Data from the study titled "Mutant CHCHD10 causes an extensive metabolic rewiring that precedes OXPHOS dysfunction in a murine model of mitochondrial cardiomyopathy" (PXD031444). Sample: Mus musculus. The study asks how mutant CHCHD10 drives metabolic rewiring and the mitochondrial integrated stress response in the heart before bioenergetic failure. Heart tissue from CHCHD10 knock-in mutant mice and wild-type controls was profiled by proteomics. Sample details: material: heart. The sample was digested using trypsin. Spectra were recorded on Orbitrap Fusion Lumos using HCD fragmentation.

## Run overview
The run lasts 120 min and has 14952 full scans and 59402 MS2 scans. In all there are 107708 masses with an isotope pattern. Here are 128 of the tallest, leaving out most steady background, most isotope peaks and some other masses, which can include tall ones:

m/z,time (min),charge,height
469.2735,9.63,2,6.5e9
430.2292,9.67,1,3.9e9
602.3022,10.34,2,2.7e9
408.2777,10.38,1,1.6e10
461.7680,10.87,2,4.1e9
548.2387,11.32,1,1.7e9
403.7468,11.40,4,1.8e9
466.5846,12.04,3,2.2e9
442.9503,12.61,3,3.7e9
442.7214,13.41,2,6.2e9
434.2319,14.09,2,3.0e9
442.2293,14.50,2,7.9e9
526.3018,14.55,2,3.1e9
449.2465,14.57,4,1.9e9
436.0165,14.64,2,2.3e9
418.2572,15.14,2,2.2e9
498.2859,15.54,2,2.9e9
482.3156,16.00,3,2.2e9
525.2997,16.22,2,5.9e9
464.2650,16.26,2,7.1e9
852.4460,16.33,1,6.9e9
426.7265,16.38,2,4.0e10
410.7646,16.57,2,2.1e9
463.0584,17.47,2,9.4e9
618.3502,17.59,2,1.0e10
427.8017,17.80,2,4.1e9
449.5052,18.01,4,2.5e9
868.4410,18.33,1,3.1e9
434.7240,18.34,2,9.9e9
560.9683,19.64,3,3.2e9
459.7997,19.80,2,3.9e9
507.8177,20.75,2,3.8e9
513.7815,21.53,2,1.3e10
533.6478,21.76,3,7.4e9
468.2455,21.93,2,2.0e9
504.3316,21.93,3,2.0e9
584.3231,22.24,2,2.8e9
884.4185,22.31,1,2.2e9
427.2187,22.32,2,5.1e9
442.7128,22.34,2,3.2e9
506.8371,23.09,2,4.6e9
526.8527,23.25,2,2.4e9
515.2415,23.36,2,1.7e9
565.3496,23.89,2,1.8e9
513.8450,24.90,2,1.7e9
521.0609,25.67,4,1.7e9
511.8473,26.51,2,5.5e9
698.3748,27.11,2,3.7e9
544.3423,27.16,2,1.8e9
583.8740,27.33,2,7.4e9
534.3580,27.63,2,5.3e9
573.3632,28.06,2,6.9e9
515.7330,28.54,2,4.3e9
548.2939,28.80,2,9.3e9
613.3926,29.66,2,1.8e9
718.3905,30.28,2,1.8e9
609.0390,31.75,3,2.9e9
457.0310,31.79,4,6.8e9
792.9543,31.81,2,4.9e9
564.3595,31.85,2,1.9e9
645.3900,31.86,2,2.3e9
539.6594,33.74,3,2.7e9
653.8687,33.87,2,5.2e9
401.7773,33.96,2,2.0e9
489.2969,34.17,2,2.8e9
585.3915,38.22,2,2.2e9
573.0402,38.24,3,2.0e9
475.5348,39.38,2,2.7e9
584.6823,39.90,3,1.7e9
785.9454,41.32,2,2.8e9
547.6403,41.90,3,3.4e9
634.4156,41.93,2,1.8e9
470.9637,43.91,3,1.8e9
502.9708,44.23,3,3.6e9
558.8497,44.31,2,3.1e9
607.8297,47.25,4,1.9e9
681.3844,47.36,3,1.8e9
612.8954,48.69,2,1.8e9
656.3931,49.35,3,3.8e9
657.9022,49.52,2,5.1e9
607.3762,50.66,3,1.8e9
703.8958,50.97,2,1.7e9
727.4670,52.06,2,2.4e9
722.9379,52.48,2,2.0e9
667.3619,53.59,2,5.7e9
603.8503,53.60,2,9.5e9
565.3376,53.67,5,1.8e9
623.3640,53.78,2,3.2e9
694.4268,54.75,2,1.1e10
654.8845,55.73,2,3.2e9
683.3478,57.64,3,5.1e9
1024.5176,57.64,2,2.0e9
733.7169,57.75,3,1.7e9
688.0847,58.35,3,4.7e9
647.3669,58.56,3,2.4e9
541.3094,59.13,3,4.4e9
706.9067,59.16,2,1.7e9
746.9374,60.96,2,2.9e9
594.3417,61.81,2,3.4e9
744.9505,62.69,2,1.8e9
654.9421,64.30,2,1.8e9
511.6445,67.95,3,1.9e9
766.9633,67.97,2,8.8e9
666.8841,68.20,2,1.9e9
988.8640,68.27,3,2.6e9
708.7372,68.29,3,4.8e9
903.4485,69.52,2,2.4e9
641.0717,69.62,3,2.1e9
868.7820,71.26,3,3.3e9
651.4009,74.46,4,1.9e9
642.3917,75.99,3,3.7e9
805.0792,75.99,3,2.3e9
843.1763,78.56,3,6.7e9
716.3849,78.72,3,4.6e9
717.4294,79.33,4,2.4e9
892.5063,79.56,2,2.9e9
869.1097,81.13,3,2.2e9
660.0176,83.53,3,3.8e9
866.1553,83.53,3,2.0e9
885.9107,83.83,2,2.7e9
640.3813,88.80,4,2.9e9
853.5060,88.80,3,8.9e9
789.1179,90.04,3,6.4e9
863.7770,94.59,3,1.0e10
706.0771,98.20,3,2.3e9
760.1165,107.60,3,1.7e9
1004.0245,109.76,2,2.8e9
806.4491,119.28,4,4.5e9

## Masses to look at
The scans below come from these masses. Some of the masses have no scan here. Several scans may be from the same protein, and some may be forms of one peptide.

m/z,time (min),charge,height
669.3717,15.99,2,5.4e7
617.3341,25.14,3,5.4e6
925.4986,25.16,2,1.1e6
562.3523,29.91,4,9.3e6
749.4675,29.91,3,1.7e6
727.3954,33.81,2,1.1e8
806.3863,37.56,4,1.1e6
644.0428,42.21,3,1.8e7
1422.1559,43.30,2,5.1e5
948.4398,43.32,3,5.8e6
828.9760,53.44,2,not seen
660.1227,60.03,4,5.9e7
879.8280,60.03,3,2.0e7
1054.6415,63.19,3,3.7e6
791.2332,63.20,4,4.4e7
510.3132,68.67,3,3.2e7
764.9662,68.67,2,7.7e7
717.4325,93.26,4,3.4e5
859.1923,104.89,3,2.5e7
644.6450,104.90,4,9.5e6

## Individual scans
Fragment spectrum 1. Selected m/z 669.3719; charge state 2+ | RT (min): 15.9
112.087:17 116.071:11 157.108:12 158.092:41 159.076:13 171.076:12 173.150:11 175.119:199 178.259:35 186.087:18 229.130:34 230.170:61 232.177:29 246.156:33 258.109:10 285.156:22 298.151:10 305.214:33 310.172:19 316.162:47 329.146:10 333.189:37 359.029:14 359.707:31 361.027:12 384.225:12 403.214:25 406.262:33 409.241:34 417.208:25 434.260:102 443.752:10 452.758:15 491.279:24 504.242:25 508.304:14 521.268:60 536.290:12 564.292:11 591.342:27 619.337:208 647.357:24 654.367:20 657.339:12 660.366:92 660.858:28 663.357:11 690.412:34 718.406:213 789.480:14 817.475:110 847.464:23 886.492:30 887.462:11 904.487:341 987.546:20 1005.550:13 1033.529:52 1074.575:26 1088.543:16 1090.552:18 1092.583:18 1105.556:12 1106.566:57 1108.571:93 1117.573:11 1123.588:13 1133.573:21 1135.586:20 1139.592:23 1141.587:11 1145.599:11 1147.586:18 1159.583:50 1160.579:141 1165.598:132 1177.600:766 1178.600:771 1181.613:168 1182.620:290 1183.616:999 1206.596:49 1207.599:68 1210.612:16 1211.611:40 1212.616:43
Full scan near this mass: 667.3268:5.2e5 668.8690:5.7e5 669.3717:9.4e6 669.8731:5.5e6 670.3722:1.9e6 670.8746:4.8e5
Possible peptides:
1. (+304.21)-EGQVVSTSAR	very high
Source protein: Titin (Ttn, A2ASS6)
Annotated peaks: 112.087 is R-NH3 immonium; 157.108 is y1-H2O; 158.092 is y1-NH3; 175.119 is y1; 229.130 is y2-NH3; 246.156 is y2; 285.156 is int. GQV; 305.214 is cleaved tag; 316.162 is y3-NH3; 333.189 is y3; 384.225 is int. GQVV; 406.262 is a1; 417.208 is y4-NH3; 434.260 is b1; 491.279 is b2; 504.242 is y5-NH3; 521.268 is y5; 591.342 is a3; 619.337 is b3; 660.366 is precursor-H2O²⁺; 660.858 is precursor-NH3²⁺; 690.412 is a4; 718.406 is b4; 789.480 is a5; 817.475 is b5; 847.464 is y8; 886.492 is b6-H2O; 904.487 is y9; 987.546 is b7-H2O; 1005.550 is b7; 1074.575 is b8-H2O; 1092.583 is b8

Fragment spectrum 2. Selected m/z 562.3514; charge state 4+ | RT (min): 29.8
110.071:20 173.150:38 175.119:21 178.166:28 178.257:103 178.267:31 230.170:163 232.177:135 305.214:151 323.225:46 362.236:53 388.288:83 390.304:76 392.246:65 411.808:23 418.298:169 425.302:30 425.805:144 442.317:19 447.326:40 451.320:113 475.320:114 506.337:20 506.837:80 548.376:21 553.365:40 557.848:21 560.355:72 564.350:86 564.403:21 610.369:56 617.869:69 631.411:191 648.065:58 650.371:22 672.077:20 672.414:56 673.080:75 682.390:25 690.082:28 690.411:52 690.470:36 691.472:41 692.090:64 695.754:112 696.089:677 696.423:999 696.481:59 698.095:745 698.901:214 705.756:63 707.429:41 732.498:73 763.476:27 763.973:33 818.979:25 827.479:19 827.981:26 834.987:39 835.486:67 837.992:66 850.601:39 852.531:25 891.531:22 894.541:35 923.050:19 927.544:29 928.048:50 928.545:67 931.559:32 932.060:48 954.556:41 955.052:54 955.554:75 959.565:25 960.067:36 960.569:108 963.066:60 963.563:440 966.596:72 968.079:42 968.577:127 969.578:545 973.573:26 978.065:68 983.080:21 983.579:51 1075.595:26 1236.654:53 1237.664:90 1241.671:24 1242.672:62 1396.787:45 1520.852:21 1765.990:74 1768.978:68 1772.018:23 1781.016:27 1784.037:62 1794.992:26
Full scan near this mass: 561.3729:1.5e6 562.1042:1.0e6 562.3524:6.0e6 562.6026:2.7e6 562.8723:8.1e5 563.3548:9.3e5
Possible peptides:
1. (+304.21)-IK(+304.21)PGDDEK(+304.21)K(+304.21)	high
Source protein: Titin (Ttn, A2ASS6)
Annotated peaks: 305.214 is cleaved tag; 390.304 is a1; 418.298 is b1; 425.805 is b2²⁺; 442.317 is y2²⁺; 451.320 is y1; 506.837 is y3²⁺; 557.848 is precursor-H2O⁴⁺; 560.355 is b5²⁺; 564.350 is y4²⁺; 610.369 is y8³⁺; 617.869 is b6²⁺; 650.371 is y6²⁺; 682.390 is b7²⁺; 698.901 is y7²⁺; 850.601 is b2; 1396.787 is y7

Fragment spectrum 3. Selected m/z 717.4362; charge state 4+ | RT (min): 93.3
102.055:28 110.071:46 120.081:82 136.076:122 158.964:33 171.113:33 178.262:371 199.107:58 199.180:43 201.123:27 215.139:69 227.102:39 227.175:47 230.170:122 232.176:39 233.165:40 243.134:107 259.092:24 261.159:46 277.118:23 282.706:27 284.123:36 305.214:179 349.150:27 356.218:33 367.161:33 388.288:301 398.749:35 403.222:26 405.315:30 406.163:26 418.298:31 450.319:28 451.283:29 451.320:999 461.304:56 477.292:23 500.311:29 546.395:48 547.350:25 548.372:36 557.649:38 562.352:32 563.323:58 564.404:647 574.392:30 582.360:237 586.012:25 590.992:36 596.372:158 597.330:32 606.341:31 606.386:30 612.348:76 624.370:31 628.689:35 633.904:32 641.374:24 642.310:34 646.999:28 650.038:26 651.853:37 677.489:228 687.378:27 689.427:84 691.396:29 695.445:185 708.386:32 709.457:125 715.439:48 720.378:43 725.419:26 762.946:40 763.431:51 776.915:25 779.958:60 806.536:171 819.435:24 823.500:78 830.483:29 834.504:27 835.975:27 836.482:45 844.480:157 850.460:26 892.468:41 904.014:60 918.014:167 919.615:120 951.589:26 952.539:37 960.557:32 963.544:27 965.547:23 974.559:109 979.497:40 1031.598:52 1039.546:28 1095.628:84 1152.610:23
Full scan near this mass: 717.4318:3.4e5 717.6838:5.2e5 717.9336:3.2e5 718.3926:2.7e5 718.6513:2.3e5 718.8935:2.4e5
Possible peptides:
1. YK(+304.21)LSSNK(+304.21)EEFILEILK(+304.21)	very high
Source protein: Titin (Ttn, A2ASS6)
Annotated peaks: 102.055 is E immonium; 120.081 is F immonium; 136.076 is Y immonium; 199.180 is int. IL-CO; 201.123 is int. LS; 215.139 is int. LE-CO; 227.175 is int. IL; 233.165 is int. FI-CO; 243.134 is int. LE; 259.092 is int. EE; 261.159 is int. FI; 277.118 is int. EF; 282.706 is y2²⁺; 305.214 is cleaved tag; 356.218 is int. ILE; 398.749 is b4²⁺; 406.163 is int. EEF; 451.320 is y1; 477.292 is b7³⁺; 546.395 is y2-H2O; 547.350 is int. NK(+304.21); 562.352 is int. K(+304.21)E; 563.323 is b9³⁺; 564.404 is y2; 596.372 is b2; 612.348 is b10³⁺; 650.038 is b11³⁺; 677.489 is y3; 691.396 is int. K(+304.21)EE; 709.457 is b3; 715.439 is b7²⁺; 763.431 is int. SNK(+304.21)E; 779.958 is b8²⁺; 806.536 is y4; 835.975 is b9-NH3²⁺; 836.482 is b9-NH3²⁺ iso1; 844.480 is b9²⁺; 918.014 is b10²⁺; 919.615 is y5; 965.547 is b11-H2O²⁺; 974.559 is b11²⁺; 1095.628 is b13²⁺

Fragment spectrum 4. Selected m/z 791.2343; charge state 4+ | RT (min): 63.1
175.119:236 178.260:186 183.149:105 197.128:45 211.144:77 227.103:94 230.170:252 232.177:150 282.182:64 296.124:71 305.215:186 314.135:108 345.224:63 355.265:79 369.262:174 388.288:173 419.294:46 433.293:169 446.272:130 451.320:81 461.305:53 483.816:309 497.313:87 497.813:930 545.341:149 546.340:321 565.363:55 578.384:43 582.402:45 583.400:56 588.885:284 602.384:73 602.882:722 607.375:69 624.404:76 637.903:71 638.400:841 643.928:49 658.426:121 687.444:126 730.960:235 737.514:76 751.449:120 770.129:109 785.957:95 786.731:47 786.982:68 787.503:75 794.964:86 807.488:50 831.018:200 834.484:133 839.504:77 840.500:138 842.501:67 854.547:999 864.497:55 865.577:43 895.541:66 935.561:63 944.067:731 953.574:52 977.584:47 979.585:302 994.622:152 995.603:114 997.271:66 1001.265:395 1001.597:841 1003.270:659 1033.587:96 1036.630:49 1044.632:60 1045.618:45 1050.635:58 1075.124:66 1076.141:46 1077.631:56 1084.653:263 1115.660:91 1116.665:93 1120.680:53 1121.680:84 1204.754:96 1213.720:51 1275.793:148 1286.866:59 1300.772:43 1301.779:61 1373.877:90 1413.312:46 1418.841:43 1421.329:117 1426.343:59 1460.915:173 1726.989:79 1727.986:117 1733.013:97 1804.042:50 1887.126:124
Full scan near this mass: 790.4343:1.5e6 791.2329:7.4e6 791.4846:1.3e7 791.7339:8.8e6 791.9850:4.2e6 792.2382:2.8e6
Possible peptides:
1. (+304.21)-K(+304.21)QEPIAPESISSK(+304.21)PVIVTGLR	very high
Source protein: Titin (Ttn, A2ASS6)
Annotated peaks: 175.119 is y1; 183.149 is int. PI-CO; 197.128 is int. PV; 211.144 is int. PI; 227.103 is int. EP; 282.182 is int. PIA; 296.124 is int. PES-H2O; 305.215 is cleaved tag; 314.135 is int. PES; 345.224 is y3; 369.262 is b1²⁺; 433.293 is b2²⁺; 446.272 is y4; 497.813 is b3²⁺; 545.341 is y5; 546.340 is b4²⁺; 602.882 is b5²⁺; 607.375 is int. SSK(+304.21); 638.400 is b6²⁺; 643.928 is y9²⁺; 658.426 is y6; 687.444 is y10²⁺; 730.960 is y11²⁺; 737.514 is b1; 751.449 is b8²⁺; 770.129 is b13³⁺; 785.957 is b9-H2O²⁺; 786.731 is precursor-H2O⁴⁺; 786.982 is precursor-NH3⁴⁺; 787.503 is y12²⁺; 794.964 is b9²⁺; 831.018 is y13²⁺; 842.501 is b10-H2O²⁺; 854.547 is y8; 865.577 is b2; 895.541 is y14²⁺; 935.561 is y15-NH3²⁺; 944.067 is y15²⁺; 977.584 is b3-NH3; 979.585 is y16²⁺; 994.622 is b3; 1076.141 is y18-NH3²⁺; 1084.653 is y18²⁺; 1204.754 is b5; 1275.793 is b6; 1300.772 is b16-NH3²⁺; 1373.877 is y10; 1460.915 is y11; 1887.126 is y15

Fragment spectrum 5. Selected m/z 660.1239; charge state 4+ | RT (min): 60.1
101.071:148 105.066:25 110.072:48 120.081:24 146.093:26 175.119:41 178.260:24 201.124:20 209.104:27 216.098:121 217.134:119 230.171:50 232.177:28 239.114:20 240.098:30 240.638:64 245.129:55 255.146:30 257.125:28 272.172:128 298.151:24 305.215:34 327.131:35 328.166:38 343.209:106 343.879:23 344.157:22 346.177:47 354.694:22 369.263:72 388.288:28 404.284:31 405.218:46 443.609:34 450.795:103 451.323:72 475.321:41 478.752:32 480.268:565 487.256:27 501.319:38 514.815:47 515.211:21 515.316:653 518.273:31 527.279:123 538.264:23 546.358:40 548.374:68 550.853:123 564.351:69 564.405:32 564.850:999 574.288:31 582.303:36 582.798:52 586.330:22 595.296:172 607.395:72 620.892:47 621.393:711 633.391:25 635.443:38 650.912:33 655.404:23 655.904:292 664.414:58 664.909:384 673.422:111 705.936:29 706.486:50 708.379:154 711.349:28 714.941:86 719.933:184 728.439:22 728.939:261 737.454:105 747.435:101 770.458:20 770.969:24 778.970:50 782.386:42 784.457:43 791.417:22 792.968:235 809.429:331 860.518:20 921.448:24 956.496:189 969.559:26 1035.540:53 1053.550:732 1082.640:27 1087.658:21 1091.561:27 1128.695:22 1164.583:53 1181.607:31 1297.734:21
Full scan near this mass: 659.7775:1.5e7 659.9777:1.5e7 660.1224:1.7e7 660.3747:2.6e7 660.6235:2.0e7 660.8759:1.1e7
Possible peptides:
1. (+304.21)-K(+304.21)YEVLSQQPFTLDHAPR	very high
Source protein: Titin (Ttn, A2ASS6)
Annotated peaks: 101.071 is Q immonium; 110.072 is H immonium; 120.081 is F immonium; 175.119 is y1; 201.124 is int. LS; 209.104 is int. HA; 216.098 is int. SQ; 217.134 is int. PF-CO; 240.638 is y4²⁺; 245.129 is int. PF; 255.146 is y2-NH3; 257.125 is int. QQ; 272.172 is y2; 298.151 is y5²⁺; 305.215 is cleaved tag; 343.209 is y3; 344.157 is int. SQQ; 346.177 is y6-NH3²⁺; 354.694 is y6²⁺; 369.263 is b1²⁺; 405.218 is y7²⁺; 450.795 is b2²⁺; 478.752 is y8²⁺; 480.268 is y4; 515.316 is b3²⁺; 518.273 is y9-H2O²⁺; 527.279 is y9²⁺; 564.850 is b4²⁺; 574.288 is int. PFTLD; 582.303 is y10-H2O²⁺; 582.798 is y10-NH3²⁺; 595.296 is y5; 621.393 is b5²⁺; 655.904 is b6-H2O²⁺; 664.909 is b6²⁺; 708.379 is y6; 711.349 is int. PFTLDH; 719.933 is b7-H2O²⁺; 728.939 is b7²⁺; 784.457 is b8-NH3²⁺; 791.417 is y7-H2O; 792.968 is b8²⁺; 809.429 is y7; 956.496 is y8; 1035.540 is y9-H2O; 1053.550 is y9; 1128.695 is b4; 1164.583 is y10-NH3; 1181.607 is y10
Probable co-eluting peptide: (+304.21)-VAASNIVQMK(+304.21)DDHDK(+304.21)MFK(+304.21), 5+, precursor 659.58. Ions: 451.323 is y1; 475.321 is b2; 546.358 is b3; 633.391 is b4; 747.435 is b5; 860.518 is b6

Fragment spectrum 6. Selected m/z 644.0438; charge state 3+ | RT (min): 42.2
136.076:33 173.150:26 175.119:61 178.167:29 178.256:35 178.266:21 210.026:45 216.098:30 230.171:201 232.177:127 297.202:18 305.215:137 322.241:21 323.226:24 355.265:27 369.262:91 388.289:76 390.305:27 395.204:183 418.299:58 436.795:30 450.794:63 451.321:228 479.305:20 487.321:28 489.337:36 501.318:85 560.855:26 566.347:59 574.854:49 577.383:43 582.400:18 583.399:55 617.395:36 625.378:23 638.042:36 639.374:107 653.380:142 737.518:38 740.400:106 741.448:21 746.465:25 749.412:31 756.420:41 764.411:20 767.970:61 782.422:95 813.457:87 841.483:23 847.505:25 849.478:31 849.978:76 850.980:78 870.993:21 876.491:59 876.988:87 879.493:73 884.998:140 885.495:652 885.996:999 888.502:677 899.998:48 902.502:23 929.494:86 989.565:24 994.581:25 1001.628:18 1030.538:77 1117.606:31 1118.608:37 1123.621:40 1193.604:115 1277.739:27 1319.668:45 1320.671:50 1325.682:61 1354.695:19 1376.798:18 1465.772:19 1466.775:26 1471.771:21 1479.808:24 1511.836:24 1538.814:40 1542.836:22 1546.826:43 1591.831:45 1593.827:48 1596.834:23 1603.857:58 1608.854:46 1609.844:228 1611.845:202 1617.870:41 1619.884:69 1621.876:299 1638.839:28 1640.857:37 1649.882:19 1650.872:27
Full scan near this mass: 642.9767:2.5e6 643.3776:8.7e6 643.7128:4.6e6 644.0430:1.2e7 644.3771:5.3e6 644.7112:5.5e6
Possible peptides:
1. (+304.21)-K(+304.21)YTFESDK(+304.21)	very high
Source protein: Titin (Ttn, A2ASS6)
Annotated peaks: 136.076 is Y immonium; 305.215 is cleaved tag; 369.262 is b1²⁺; 450.794 is b2²⁺; 451.321 is y1; 501.318 is b3²⁺; 566.347 is y2; 574.854 is b4²⁺; 638.042 is precursor-H2O³⁺; 639.374 is b5²⁺; 653.380 is y3; 737.518 is b1; 740.400 is b7²⁺; 764.411 is y4-H2O; 782.422 is y4; 929.494 is y5; 1001.628 is b3; 1030.538 is y6; 1193.604 is y7; 1277.739 is b5; 1479.808 is b7

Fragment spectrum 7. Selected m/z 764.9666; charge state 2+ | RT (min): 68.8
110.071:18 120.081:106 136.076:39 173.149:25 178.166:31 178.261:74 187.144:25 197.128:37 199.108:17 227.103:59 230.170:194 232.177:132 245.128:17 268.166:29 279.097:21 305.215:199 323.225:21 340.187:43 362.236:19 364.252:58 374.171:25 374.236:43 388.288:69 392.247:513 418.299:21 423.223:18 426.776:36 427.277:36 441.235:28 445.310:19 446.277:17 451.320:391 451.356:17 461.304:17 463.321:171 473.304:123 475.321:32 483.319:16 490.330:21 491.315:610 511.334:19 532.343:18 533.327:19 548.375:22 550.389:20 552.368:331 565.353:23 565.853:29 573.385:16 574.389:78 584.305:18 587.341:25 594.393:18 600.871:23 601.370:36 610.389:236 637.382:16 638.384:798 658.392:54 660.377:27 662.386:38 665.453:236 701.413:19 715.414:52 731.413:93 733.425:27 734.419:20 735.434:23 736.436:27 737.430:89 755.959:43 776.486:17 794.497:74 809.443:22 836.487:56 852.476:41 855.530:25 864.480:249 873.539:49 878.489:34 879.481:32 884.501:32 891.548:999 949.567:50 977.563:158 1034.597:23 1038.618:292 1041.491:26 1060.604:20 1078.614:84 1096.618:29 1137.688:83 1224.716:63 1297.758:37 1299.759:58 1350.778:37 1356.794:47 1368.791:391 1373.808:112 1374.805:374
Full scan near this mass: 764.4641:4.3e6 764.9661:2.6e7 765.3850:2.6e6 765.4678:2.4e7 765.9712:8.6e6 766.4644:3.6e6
Possible peptides:
1. (+304.21)-SVFPELTK(+304.21)	very high
Source protein: Titin (Ttn, A2ASS6)
Annotated peaks: 120.081 is F immonium; 199.108 is int. PE-CO; 227.103 is int. PE; 245.128 is int. FP; 305.215 is cleaved tag; 340.187 is int. PEL; 364.252 is a1; 374.171 is int. FPE; 392.247 is b1; 441.235 is int. PELT; 446.277 is y5²⁺; 451.320 is y1; 463.321 is a2; 473.304 is b2-H2O; 491.315 is b2; 552.368 is y2; 610.389 is a3; 638.384 is b3; 665.453 is y3; 735.434 is b4; 755.959 is precursor-H2O²⁺; 776.486 is y4-H2O; 794.497 is y4; 836.487 is a5; 864.480 is b5; 873.539 is y5-H2O; 891.548 is y5; 949.567 is a6; 977.563 is b6; 1038.618 is y6; 1060.604 is b7-H2O; 1078.614 is b7; 1137.688 is y7

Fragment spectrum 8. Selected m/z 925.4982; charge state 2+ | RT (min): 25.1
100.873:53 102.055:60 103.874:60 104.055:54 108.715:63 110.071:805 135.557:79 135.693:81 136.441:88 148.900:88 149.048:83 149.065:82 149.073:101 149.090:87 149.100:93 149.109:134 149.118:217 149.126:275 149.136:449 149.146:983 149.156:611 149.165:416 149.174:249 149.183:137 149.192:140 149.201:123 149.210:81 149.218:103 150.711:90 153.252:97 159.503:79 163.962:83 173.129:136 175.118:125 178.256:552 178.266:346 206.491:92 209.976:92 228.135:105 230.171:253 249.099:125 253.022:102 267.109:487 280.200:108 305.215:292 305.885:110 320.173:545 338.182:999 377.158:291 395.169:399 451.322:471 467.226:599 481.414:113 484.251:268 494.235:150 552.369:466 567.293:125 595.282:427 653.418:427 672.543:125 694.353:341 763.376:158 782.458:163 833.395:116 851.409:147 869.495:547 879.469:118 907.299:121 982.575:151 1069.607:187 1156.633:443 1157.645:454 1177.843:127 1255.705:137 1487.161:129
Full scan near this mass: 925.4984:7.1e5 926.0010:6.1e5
Possible peptides:
1. SIHEQVSSISETTK(+304.21)	very high
Source protein: Titin (Ttn, A2ASS6)
Annotated peaks: 102.055 is E immonium; 110.071 is H immonium; 173.129 is a2; 305.215 is cleaved tag; 320.173 is b3-H2O; 338.182 is b3; 377.158 is int. HEQ-H2O; 395.169 is int. HEQ; 451.322 is y1; 467.226 is b4; 494.235 is int. HEQV; 552.369 is y2; 567.293 is a5; 595.282 is b5; 653.418 is y3; 694.353 is b6; 763.376 is b7-H2O; 782.458 is y4; 869.495 is y5; 982.575 is y6; 1069.607 is y7; 1156.633 is y8; 1157.645 is y8 iso1; 1255.705 is y9

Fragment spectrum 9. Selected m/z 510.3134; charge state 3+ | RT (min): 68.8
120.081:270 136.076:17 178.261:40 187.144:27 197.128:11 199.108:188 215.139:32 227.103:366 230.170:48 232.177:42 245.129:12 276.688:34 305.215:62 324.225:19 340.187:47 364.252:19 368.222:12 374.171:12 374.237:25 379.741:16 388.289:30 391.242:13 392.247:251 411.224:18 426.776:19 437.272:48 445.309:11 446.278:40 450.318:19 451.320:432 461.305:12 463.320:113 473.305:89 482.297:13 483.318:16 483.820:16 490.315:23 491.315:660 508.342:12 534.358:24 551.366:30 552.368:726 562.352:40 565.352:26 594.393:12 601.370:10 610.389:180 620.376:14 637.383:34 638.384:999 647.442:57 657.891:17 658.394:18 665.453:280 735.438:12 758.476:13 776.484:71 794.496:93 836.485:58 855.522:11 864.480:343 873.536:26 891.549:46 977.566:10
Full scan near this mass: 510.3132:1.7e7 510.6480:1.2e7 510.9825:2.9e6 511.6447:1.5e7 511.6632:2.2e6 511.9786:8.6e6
Same neutral mass as scan 7, at another charge and at about the same time. Shared peaks include that scan's b5, b6, y1, y2, y3, y4, y5 and y5²⁺.
Possible peptides:
1. (+304.21)-SVFPELTK(+304.21)	very high
Source protein: Titin (Ttn, A2ASS6)
Annotated peaks: 120.081 is F immonium; 187.144 is int. LT-CO; 197.128 is int. LT-H2O; 199.108 is int. PE-CO; 215.139 is int. LT; 227.103 is int. PE; 245.129 is int. FP; 276.688 is y2²⁺; 305.215 is cleaved tag; 324.225 is y3-H2O²⁺; 340.187 is int. PEL; 364.252 is a1; 374.171 is int. FPE; 392.247 is b1; 437.272 is y5-H2O²⁺; 446.278 is y5²⁺; 451.320 is y1; 463.320 is a2; 473.305 is b2-H2O; 491.315 is b2; 534.358 is y2-H2O; 552.368 is y2; 610.389 is a3; 620.376 is b3-H2O; 638.384 is b3; 647.442 is y3-H2O; 665.453 is y3; 735.438 is b4; 776.484 is y4-H2O; 794.496 is y4; 836.485 is a5; 864.480 is b5; 873.536 is y5-H2O; 891.549 is y5; 977.566 is b6

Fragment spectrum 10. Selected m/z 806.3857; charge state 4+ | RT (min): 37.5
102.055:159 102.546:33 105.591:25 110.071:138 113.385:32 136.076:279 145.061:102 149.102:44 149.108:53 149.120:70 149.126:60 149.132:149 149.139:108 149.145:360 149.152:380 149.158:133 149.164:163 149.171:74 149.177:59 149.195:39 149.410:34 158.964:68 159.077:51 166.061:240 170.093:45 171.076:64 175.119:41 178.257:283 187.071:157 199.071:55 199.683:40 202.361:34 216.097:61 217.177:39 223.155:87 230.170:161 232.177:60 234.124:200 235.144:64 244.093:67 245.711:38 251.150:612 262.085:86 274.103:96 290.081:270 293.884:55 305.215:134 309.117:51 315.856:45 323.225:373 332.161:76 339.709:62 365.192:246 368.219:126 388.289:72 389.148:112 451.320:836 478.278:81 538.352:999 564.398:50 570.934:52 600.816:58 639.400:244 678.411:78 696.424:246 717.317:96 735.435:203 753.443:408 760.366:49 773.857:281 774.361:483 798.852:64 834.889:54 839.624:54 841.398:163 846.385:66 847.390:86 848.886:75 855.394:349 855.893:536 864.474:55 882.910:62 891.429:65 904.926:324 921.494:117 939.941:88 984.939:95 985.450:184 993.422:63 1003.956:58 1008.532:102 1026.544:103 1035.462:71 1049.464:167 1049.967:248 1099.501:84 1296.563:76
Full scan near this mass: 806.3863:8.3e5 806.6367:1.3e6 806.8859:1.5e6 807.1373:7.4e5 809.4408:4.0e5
Possible peptides:
1. (+304.21)-IHNLSESDC(+57.02)GEYVC(+57.02)EVSGEGGTSK(+304.21)	very high
Source protein: Titin (Ttn, A2ASS6)
Annotated peaks: 102.055 is E immonium; 110.071 is H immonium; 136.076 is Y immonium; 216.097 is int. GGT; 244.093 is int. GEG; 274.103 is int. SGE; 305.215 is cleaved tag; 339.709 is y4-H2O²⁺; 365.192 is int. HNL; 368.219 is y5-H2O²⁺; 389.148 is int. VC(+57.02)E; 451.320 is y1; 538.352 is y2; 600.816 is b8²⁺; 639.400 is y3; 678.411 is y4-H2O; 696.424 is y4; 735.435 is y5-H2O; 753.443 is y5; 773.857 is b11²⁺; 774.361 is b11²⁺ iso1; 846.385 is b12-H2O²⁺; 855.394 is b12²⁺; 855.893 is b12²⁺ iso1; 864.474 is y6-H2O; 904.926 is b13²⁺; 921.494 is y7-H2O; 984.939 is b14²⁺; 1008.532 is y8-H2O; 1026.544 is y8; 1049.464 is b15²⁺; 1049.967 is b15²⁺ iso1

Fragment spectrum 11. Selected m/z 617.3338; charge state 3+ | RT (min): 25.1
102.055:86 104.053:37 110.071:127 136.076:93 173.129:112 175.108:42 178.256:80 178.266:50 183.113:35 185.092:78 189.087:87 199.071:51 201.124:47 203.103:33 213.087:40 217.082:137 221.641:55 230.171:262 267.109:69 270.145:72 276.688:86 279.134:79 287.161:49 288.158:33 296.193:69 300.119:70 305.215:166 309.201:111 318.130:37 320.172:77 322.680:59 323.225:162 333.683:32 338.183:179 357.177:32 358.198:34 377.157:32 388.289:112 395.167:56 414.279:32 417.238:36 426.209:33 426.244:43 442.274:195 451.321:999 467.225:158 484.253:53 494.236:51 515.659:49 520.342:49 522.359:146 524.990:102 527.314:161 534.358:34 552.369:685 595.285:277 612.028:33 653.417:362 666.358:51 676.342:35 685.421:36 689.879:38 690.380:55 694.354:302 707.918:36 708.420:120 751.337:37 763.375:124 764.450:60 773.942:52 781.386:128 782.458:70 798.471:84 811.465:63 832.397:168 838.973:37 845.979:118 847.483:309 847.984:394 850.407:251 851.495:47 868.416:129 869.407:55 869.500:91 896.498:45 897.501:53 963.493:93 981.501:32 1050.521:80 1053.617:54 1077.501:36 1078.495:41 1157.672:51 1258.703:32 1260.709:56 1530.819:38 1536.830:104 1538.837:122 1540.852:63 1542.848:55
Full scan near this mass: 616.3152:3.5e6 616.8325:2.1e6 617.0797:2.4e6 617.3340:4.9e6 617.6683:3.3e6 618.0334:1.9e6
The same neutral mass as scan 8, in a different charge state and at about the same time. The peaks in common include scan 8's b3, b4, b5, b6, y1, y2, y3 and y4.
Possible peptides:
1. SIHEQVSSISETTK(+304.21)	very high
Source protein: Titin (Ttn, A2ASS6)
Annotated peaks: 102.055 is E immonium; 110.071 is H immonium; 173.129 is a2; 175.108 is int. TT-CO; 183.113 is b2-H2O; 185.092 is int. TT-H2O; 189.087 is int. SE-CO; 199.071 is int. SE-H2O; 201.124 is b2; 203.103 is int. TT; 217.082 is int. SE; 267.109 is int. HE; 270.145 is int. SSI-H2O; 276.688 is y2²⁺; 288.158 is int. SSI; 300.119 is int. SET-H2O; 305.215 is cleaved tag; 318.130 is int. SET; 320.172 is b3-H2O; 338.183 is b3; 357.177 is int. EQV; 377.157 is int. HEQ-H2O; 395.167 is int. HEQ; 426.244 is y5-H2O²⁺; 451.321 is y1; 467.225 is b4; 494.236 is int. HEQV; 534.358 is y2-H2O; 552.369 is y2; 595.285 is b5; 653.417 is y3; 666.358 is a6; 676.342 is b6-H2O; 694.354 is b6; 763.375 is b7-H2O; 764.450 is y4-H2O; 781.386 is b7; 782.458 is y4; 850.407 is b8-H2O; 868.416 is b8; 963.493 is b9-H2O; 981.501 is b9; 1050.521 is b10-H2O

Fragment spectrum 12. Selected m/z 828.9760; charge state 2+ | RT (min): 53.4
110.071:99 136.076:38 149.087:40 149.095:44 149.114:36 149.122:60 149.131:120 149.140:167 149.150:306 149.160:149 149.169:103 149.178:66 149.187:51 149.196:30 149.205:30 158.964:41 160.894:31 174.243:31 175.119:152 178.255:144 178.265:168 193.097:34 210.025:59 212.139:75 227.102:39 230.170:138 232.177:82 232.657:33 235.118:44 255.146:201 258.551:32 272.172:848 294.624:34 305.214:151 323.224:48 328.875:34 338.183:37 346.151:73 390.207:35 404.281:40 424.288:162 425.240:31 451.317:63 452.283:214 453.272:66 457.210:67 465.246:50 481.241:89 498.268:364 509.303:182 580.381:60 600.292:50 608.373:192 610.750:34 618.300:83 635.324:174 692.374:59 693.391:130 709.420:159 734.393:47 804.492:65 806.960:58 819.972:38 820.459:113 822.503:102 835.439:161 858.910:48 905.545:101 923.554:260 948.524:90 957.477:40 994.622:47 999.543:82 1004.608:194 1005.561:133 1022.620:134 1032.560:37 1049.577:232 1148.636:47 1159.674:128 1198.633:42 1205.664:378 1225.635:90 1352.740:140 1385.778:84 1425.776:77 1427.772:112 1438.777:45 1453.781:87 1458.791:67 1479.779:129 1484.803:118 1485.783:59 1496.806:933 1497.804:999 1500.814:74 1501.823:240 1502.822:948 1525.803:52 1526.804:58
Possible peptides:
1. (+304.21)-FGVTITVHPEPR	very high
Source protein: Titin (Ttn, A2ASS6)
Annotated peaks: 110.071 is H immonium; 175.119 is y1; 227.102 is int. PE; 235.118 is int. HP; 255.146 is y2-NH3; 272.172 is y2; 305.214 is cleaved tag; 338.183 is int. TVH; 424.288 is a1; 452.283 is b1; 481.241 is y4-NH3; 498.268 is y4; 509.303 is b2; 580.381 is a3; 608.373 is b3; 618.300 is y5-NH3; 635.324 is y5; 693.391 is b10²⁺; 709.420 is b4; 734.393 is y6; 804.492 is b5-H2O; 819.972 is precursor-H2O²⁺; 820.459 is precursor-NH3²⁺; 822.503 is b5; 835.439 is y7; 905.545 is b6-H2O; 923.554 is b6; 948.524 is y8; 994.622 is a7; 1004.608 is b7-H2O; 1022.620 is b7; 1049.577 is y9; 1148.636 is y10; 1159.674 is b8; 1205.664 is y11; 1385.778 is b10

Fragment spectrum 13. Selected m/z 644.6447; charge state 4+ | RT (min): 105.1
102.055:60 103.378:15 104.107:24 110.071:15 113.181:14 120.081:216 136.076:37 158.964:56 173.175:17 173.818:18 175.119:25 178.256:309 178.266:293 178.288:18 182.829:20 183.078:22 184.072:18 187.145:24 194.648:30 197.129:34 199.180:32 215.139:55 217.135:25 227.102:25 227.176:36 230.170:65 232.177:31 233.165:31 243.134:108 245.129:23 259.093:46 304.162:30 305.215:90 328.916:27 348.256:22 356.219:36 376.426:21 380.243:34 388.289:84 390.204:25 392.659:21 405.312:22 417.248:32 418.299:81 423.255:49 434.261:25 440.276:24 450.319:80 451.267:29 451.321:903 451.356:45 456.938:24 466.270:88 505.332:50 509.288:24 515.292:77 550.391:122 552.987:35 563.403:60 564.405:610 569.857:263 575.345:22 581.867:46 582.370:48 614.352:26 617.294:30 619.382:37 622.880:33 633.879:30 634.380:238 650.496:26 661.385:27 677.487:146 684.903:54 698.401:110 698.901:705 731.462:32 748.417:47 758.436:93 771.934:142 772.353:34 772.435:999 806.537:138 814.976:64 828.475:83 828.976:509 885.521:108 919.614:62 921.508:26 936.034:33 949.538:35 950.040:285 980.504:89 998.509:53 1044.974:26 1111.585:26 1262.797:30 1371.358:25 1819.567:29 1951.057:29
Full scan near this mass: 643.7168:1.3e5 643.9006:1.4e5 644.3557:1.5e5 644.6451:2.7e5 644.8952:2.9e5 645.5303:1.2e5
Relative to scan 3, the neutral mass is about 291.17 Da lighter. Recurring here: scan 3's y1, y2, y3, y4 and y5. Shifted by that mass, divided by the ion's charge: that scan's b3 to 418.299 (b1 here), b7²⁺ to 569.857 (b5²⁺ here), b8²⁺ to 634.380 (b6²⁺ here), b9²⁺ to 698.901 (b7²⁺ here), b10²⁺ to 772.435 (b8²⁺ here).
Possible peptides:
1. (+304.21)-LSSNK(+304.21)EEFILEILK(+304.21)	very high
Source protein: Titin (Ttn, A2ASS6)
Annotated peaks: 102.055 is E immonium; 120.081 is F immonium; 199.180 is int. IL-CO; 215.139 is int. LE-CO; 227.176 is int. IL; 243.134 is int. LE; 259.093 is int. EE; 305.215 is cleaved tag; 356.219 is int. ILE; 390.204 is int. EFI; 418.299 is b1; 451.321 is y1; 505.332 is b2; 564.405 is y2; 569.857 is b5²⁺; 634.380 is b6²⁺; 677.487 is y3; 698.901 is b7²⁺; 772.435 is b8²⁺; 806.537 is y4; 828.976 is b9²⁺; 885.521 is b10²⁺; 919.614 is y5; 950.040 is b11²⁺

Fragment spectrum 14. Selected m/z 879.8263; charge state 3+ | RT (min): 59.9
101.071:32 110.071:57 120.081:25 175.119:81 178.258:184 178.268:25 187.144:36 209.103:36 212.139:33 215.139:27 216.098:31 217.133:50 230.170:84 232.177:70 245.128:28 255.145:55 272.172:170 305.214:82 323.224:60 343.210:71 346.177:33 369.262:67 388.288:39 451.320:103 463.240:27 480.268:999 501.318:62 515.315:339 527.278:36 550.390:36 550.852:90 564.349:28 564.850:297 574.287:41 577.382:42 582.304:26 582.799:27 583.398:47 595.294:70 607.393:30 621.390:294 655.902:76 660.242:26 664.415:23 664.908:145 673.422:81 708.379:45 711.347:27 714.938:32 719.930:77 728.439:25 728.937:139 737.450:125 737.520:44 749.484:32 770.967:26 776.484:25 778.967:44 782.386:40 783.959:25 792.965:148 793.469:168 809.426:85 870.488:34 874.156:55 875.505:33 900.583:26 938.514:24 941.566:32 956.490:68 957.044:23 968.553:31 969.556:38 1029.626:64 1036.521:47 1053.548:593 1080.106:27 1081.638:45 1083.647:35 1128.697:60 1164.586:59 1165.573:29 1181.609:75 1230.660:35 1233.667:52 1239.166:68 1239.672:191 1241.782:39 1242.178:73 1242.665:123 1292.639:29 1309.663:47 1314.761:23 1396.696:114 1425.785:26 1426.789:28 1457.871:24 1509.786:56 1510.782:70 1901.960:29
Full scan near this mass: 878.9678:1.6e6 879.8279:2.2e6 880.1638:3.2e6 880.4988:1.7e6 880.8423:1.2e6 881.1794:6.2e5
Same neutral mass as scan 5, in a different charge state and at about the same time. The peaks in common include scan 5's y4, y5, y6, y7, y8, y9, y9²⁺ and y10.
Possible peptides:
1. (+304.21)-K(+304.21)YEVLSQQPFTLDHAPR	very high
Source protein: Titin (Ttn, A2ASS6)
Annotated peaks: 101.071 is Q immonium; 110.071 is H immonium; 120.081 is F immonium; 175.119 is y1; 187.144 is int. TL-CO; 209.103 is int. HA; 215.139 is int. TL; 216.098 is int. SQ; 217.133 is int. PF-CO; 245.128 is int. PF; 255.145 is y2-NH3; 272.172 is y2; 305.214 is cleaved tag; 343.210 is y3; 346.177 is y6-NH3²⁺; 369.262 is b1²⁺; 463.240 is y4-NH3; 480.268 is y4; 515.315 is b3²⁺; 527.278 is y9²⁺; 564.850 is b4²⁺; 574.287 is int. PFTLD; 582.304 is y10-H2O²⁺; 582.799 is y10-NH3²⁺; 595.294 is y5; 621.390 is b5²⁺; 655.902 is b6-H2O²⁺; 664.908 is b6²⁺; 708.379 is y6; 711.347 is int. PFTLDH; 719.930 is b7-H2O²⁺; 728.937 is b7²⁺; 737.520 is b1; 783.959 is b8-H2O²⁺; 792.965 is b8²⁺; 793.469 is b8²⁺ iso1; 809.426 is y7; 874.156 is precursor-NH3³⁺; 900.583 is b2; 956.490 is y8; 957.044 is b11-NH3²⁺; 1029.626 is b3; 1036.521 is y9-NH3; 1053.548 is y9; 1128.697 is b4; 1164.586 is y10-NH3; 1181.609 is y10; 1241.782 is b5; 1292.639 is y11-NH3; 1309.663 is y11; 1396.696 is y12; 1509.786 is y13; 1510.782 is y13 iso1

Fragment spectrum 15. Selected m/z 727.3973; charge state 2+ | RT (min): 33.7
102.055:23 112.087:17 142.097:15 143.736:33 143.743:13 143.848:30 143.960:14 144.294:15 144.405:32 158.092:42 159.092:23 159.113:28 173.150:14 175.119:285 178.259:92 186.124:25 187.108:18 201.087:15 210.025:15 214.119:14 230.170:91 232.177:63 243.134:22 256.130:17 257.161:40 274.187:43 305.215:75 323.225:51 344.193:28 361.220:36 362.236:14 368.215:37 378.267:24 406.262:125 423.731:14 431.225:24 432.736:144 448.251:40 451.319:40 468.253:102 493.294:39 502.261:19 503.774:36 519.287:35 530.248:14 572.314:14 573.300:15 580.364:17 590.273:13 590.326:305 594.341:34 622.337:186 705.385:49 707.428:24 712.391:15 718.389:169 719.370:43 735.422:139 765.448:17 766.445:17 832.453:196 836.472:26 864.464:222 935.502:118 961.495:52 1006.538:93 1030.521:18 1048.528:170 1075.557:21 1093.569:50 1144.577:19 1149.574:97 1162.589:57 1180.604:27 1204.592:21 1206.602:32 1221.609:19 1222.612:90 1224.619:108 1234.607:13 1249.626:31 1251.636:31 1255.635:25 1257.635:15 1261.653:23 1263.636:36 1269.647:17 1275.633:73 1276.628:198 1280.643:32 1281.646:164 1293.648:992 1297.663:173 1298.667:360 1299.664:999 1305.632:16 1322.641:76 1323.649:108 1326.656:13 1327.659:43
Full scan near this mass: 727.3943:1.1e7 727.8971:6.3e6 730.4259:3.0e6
Possible peptides:
1. (+304.21)-TSELEAASSVR	very high
Source protein: Titin (Ttn, A2ASS6)
Annotated peaks: 102.055 is E immonium; 112.087 is R-NH3 immonium; 158.092 is y1-NH3; 175.119 is y1; 257.161 is y2-NH3; 274.187 is y2; 305.215 is cleaved tag; 344.193 is y3-NH3; 361.220 is y3; 378.267 is a1; 406.262 is b1; 431.225 is y4-NH3; 448.251 is y4; 493.294 is b2; 502.261 is y5-NH3; 519.287 is y5; 572.314 is y6-H2O; 573.300 is y6-NH3; 590.326 is y6; 594.341 is a3; 622.337 is b3; 707.428 is a4; 718.389 is precursor-H2O²⁺; 719.370 is y7; 735.422 is b4; 832.453 is y8; 836.472 is a5; 864.464 is b5; 935.502 is b6; 961.495 is y9; 1006.538 is b7; 1030.521 is y10-H2O; 1048.528 is y10; 1075.557 is b8-H2O; 1093.569 is b8; 1162.589 is b9-H2O; 1180.604 is b9; 1261.653 is b10-H2O

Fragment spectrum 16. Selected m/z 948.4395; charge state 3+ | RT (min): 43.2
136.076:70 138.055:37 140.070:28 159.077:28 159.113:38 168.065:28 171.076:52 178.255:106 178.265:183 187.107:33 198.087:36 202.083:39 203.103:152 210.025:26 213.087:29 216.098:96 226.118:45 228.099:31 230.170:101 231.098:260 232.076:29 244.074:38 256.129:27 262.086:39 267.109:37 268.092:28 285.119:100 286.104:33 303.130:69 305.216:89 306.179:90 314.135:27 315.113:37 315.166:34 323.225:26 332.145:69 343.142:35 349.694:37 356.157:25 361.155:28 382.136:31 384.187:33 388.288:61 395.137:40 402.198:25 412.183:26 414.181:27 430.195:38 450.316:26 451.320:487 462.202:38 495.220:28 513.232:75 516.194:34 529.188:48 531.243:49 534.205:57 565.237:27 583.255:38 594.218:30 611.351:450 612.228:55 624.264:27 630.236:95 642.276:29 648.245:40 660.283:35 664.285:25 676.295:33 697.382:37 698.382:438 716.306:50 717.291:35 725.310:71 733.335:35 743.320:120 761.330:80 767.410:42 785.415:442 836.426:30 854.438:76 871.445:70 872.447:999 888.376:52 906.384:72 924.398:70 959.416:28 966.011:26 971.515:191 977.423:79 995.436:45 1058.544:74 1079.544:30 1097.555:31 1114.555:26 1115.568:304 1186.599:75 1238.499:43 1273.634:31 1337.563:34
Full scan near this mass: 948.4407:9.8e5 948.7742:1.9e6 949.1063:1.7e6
Possible peptides:
1. TETSDGGLYAC(+57.02)TVTNSAGSVSSSC(+57.02)K(+304.21)	very high
Source protein: Titin (Ttn, A2ASS6)
Annotated peaks: 136.076 is Y immonium; 159.077 is int. SA; 159.113 is int. SV-CO; 187.107 is int. SV; 198.087 is int. TN-H2O; 202.083 is int. NS; 203.103 is a2; 213.087 is b2-H2O; 216.098 is int. TN; 231.098 is b2; 232.076 is int. AC(+57.02); 244.074 is int. C(+57.02)T-H2O; 262.086 is int. C(+57.02)T; 285.119 is int. TNS-H2O; 303.130 is int. TNS; 305.216 is cleaved tag; 306.179 is y2²⁺; 314.135 is b3-H2O; 315.166 is int. VTN; 332.145 is b3; 343.142 is int. C(+57.02)TV-H2O; 349.694 is y3²⁺; 361.155 is int. C(+57.02)TV; 395.137 is int. YAC(+57.02); 402.198 is int. VTNS; 451.320 is y1; 462.202 is int. C(+57.02)TVT; 516.194 is b5-H2O; 534.205 is b5; 611.351 is y2; 630.236 is b7-H2O; 648.245 is b7; 698.382 is y3; 733.335 is a8; 743.320 is b8-H2O; 761.330 is b8; 767.410 is y4-H2O; 785.415 is y4; 854.438 is y5-H2O; 872.447 is y5; 906.384 is b9-H2O; 924.398 is b9; 971.515 is y6; 977.423 is b10-H2O; 995.436 is b10; 1058.544 is y7; 1097.555 is y8-H2O; 1115.568 is y8; 1186.599 is y9; 1238.499 is b12-H2O; 1273.634 is y10; 1337.563 is b13-H2O

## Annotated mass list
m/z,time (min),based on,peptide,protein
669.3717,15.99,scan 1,(+304.21)-EGQVVSTSAR,Ttn
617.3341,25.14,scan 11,SIHEQVSSISETTK(+304.21),Ttn
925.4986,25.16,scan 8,SIHEQVSSISETTK(+304.21),Ttn
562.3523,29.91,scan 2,(+304.21)-IK(+304.21)PGDDEK(+304.21)K(+304.21),Ttn
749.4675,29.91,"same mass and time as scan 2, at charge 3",(+304.21)-IK(+304.21)PGDDEK(+304.21)K(+304.21),Ttn
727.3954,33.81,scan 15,(+304.21)-TSELEAASSVR,Ttn
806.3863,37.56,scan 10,(+304.21)-IHNLSESDC(+57.02)GEYVC(+57.02)EVSGEGGTSK(+304.21),Ttn
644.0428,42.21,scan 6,(+304.21)-K(+304.21)YTFESDK(+304.21),Ttn
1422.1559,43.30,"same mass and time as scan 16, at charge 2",TETSDGGLYAC(+57.02)TVTNSAGSVSSSC(+57.02)K(+304.21),Ttn
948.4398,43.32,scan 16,TETSDGGLYAC(+57.02)TVTNSAGSVSSSC(+57.02)K(+304.21),Ttn
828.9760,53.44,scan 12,(+304.21)-FGVTITVHPEPR,Ttn
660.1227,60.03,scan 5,(+304.21)-K(+304.21)YEVLSQQPFTLDHAPR,Ttn
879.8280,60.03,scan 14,(+304.21)-K(+304.21)YEVLSQQPFTLDHAPR,Ttn
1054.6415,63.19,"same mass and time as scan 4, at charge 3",(+304.21)-K(+304.21)QEPIAPESISSK(+304.21)PVIVTGLR,Ttn
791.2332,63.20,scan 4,(+304.21)-K(+304.21)QEPIAPESISSK(+304.21)PVIVTGLR,Ttn
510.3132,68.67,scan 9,(+304.21)-SVFPELTK(+304.21),Ttn
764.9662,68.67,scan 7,(+304.21)-SVFPELTK(+304.21),Ttn
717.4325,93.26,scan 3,YK(+304.21)LSSNK(+304.21)EEFILEILK(+304.21),Ttn
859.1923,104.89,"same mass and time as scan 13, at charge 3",(+304.21)-LSSNK(+304.21)EEFILEILK(+304.21),Ttn
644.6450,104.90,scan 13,(+304.21)-LSSNK(+304.21)EEFILEILK(+304.21),Ttn

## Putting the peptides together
- Scans 1, 2, 3, 4, 5, 6, 7, 8, 9, 10, 11, 12, 13, 14, 15 and 16: 13 peptides of Titin (Ttn, A2ASS6). These scans cover residues 33497-33508, 33518-33533, 34148-34164, 34272-34279, 34291-34301, 34386-34395, 34567-34590, 34602-34615, 34628-34648 and 34687-34727 of its 35213 residues.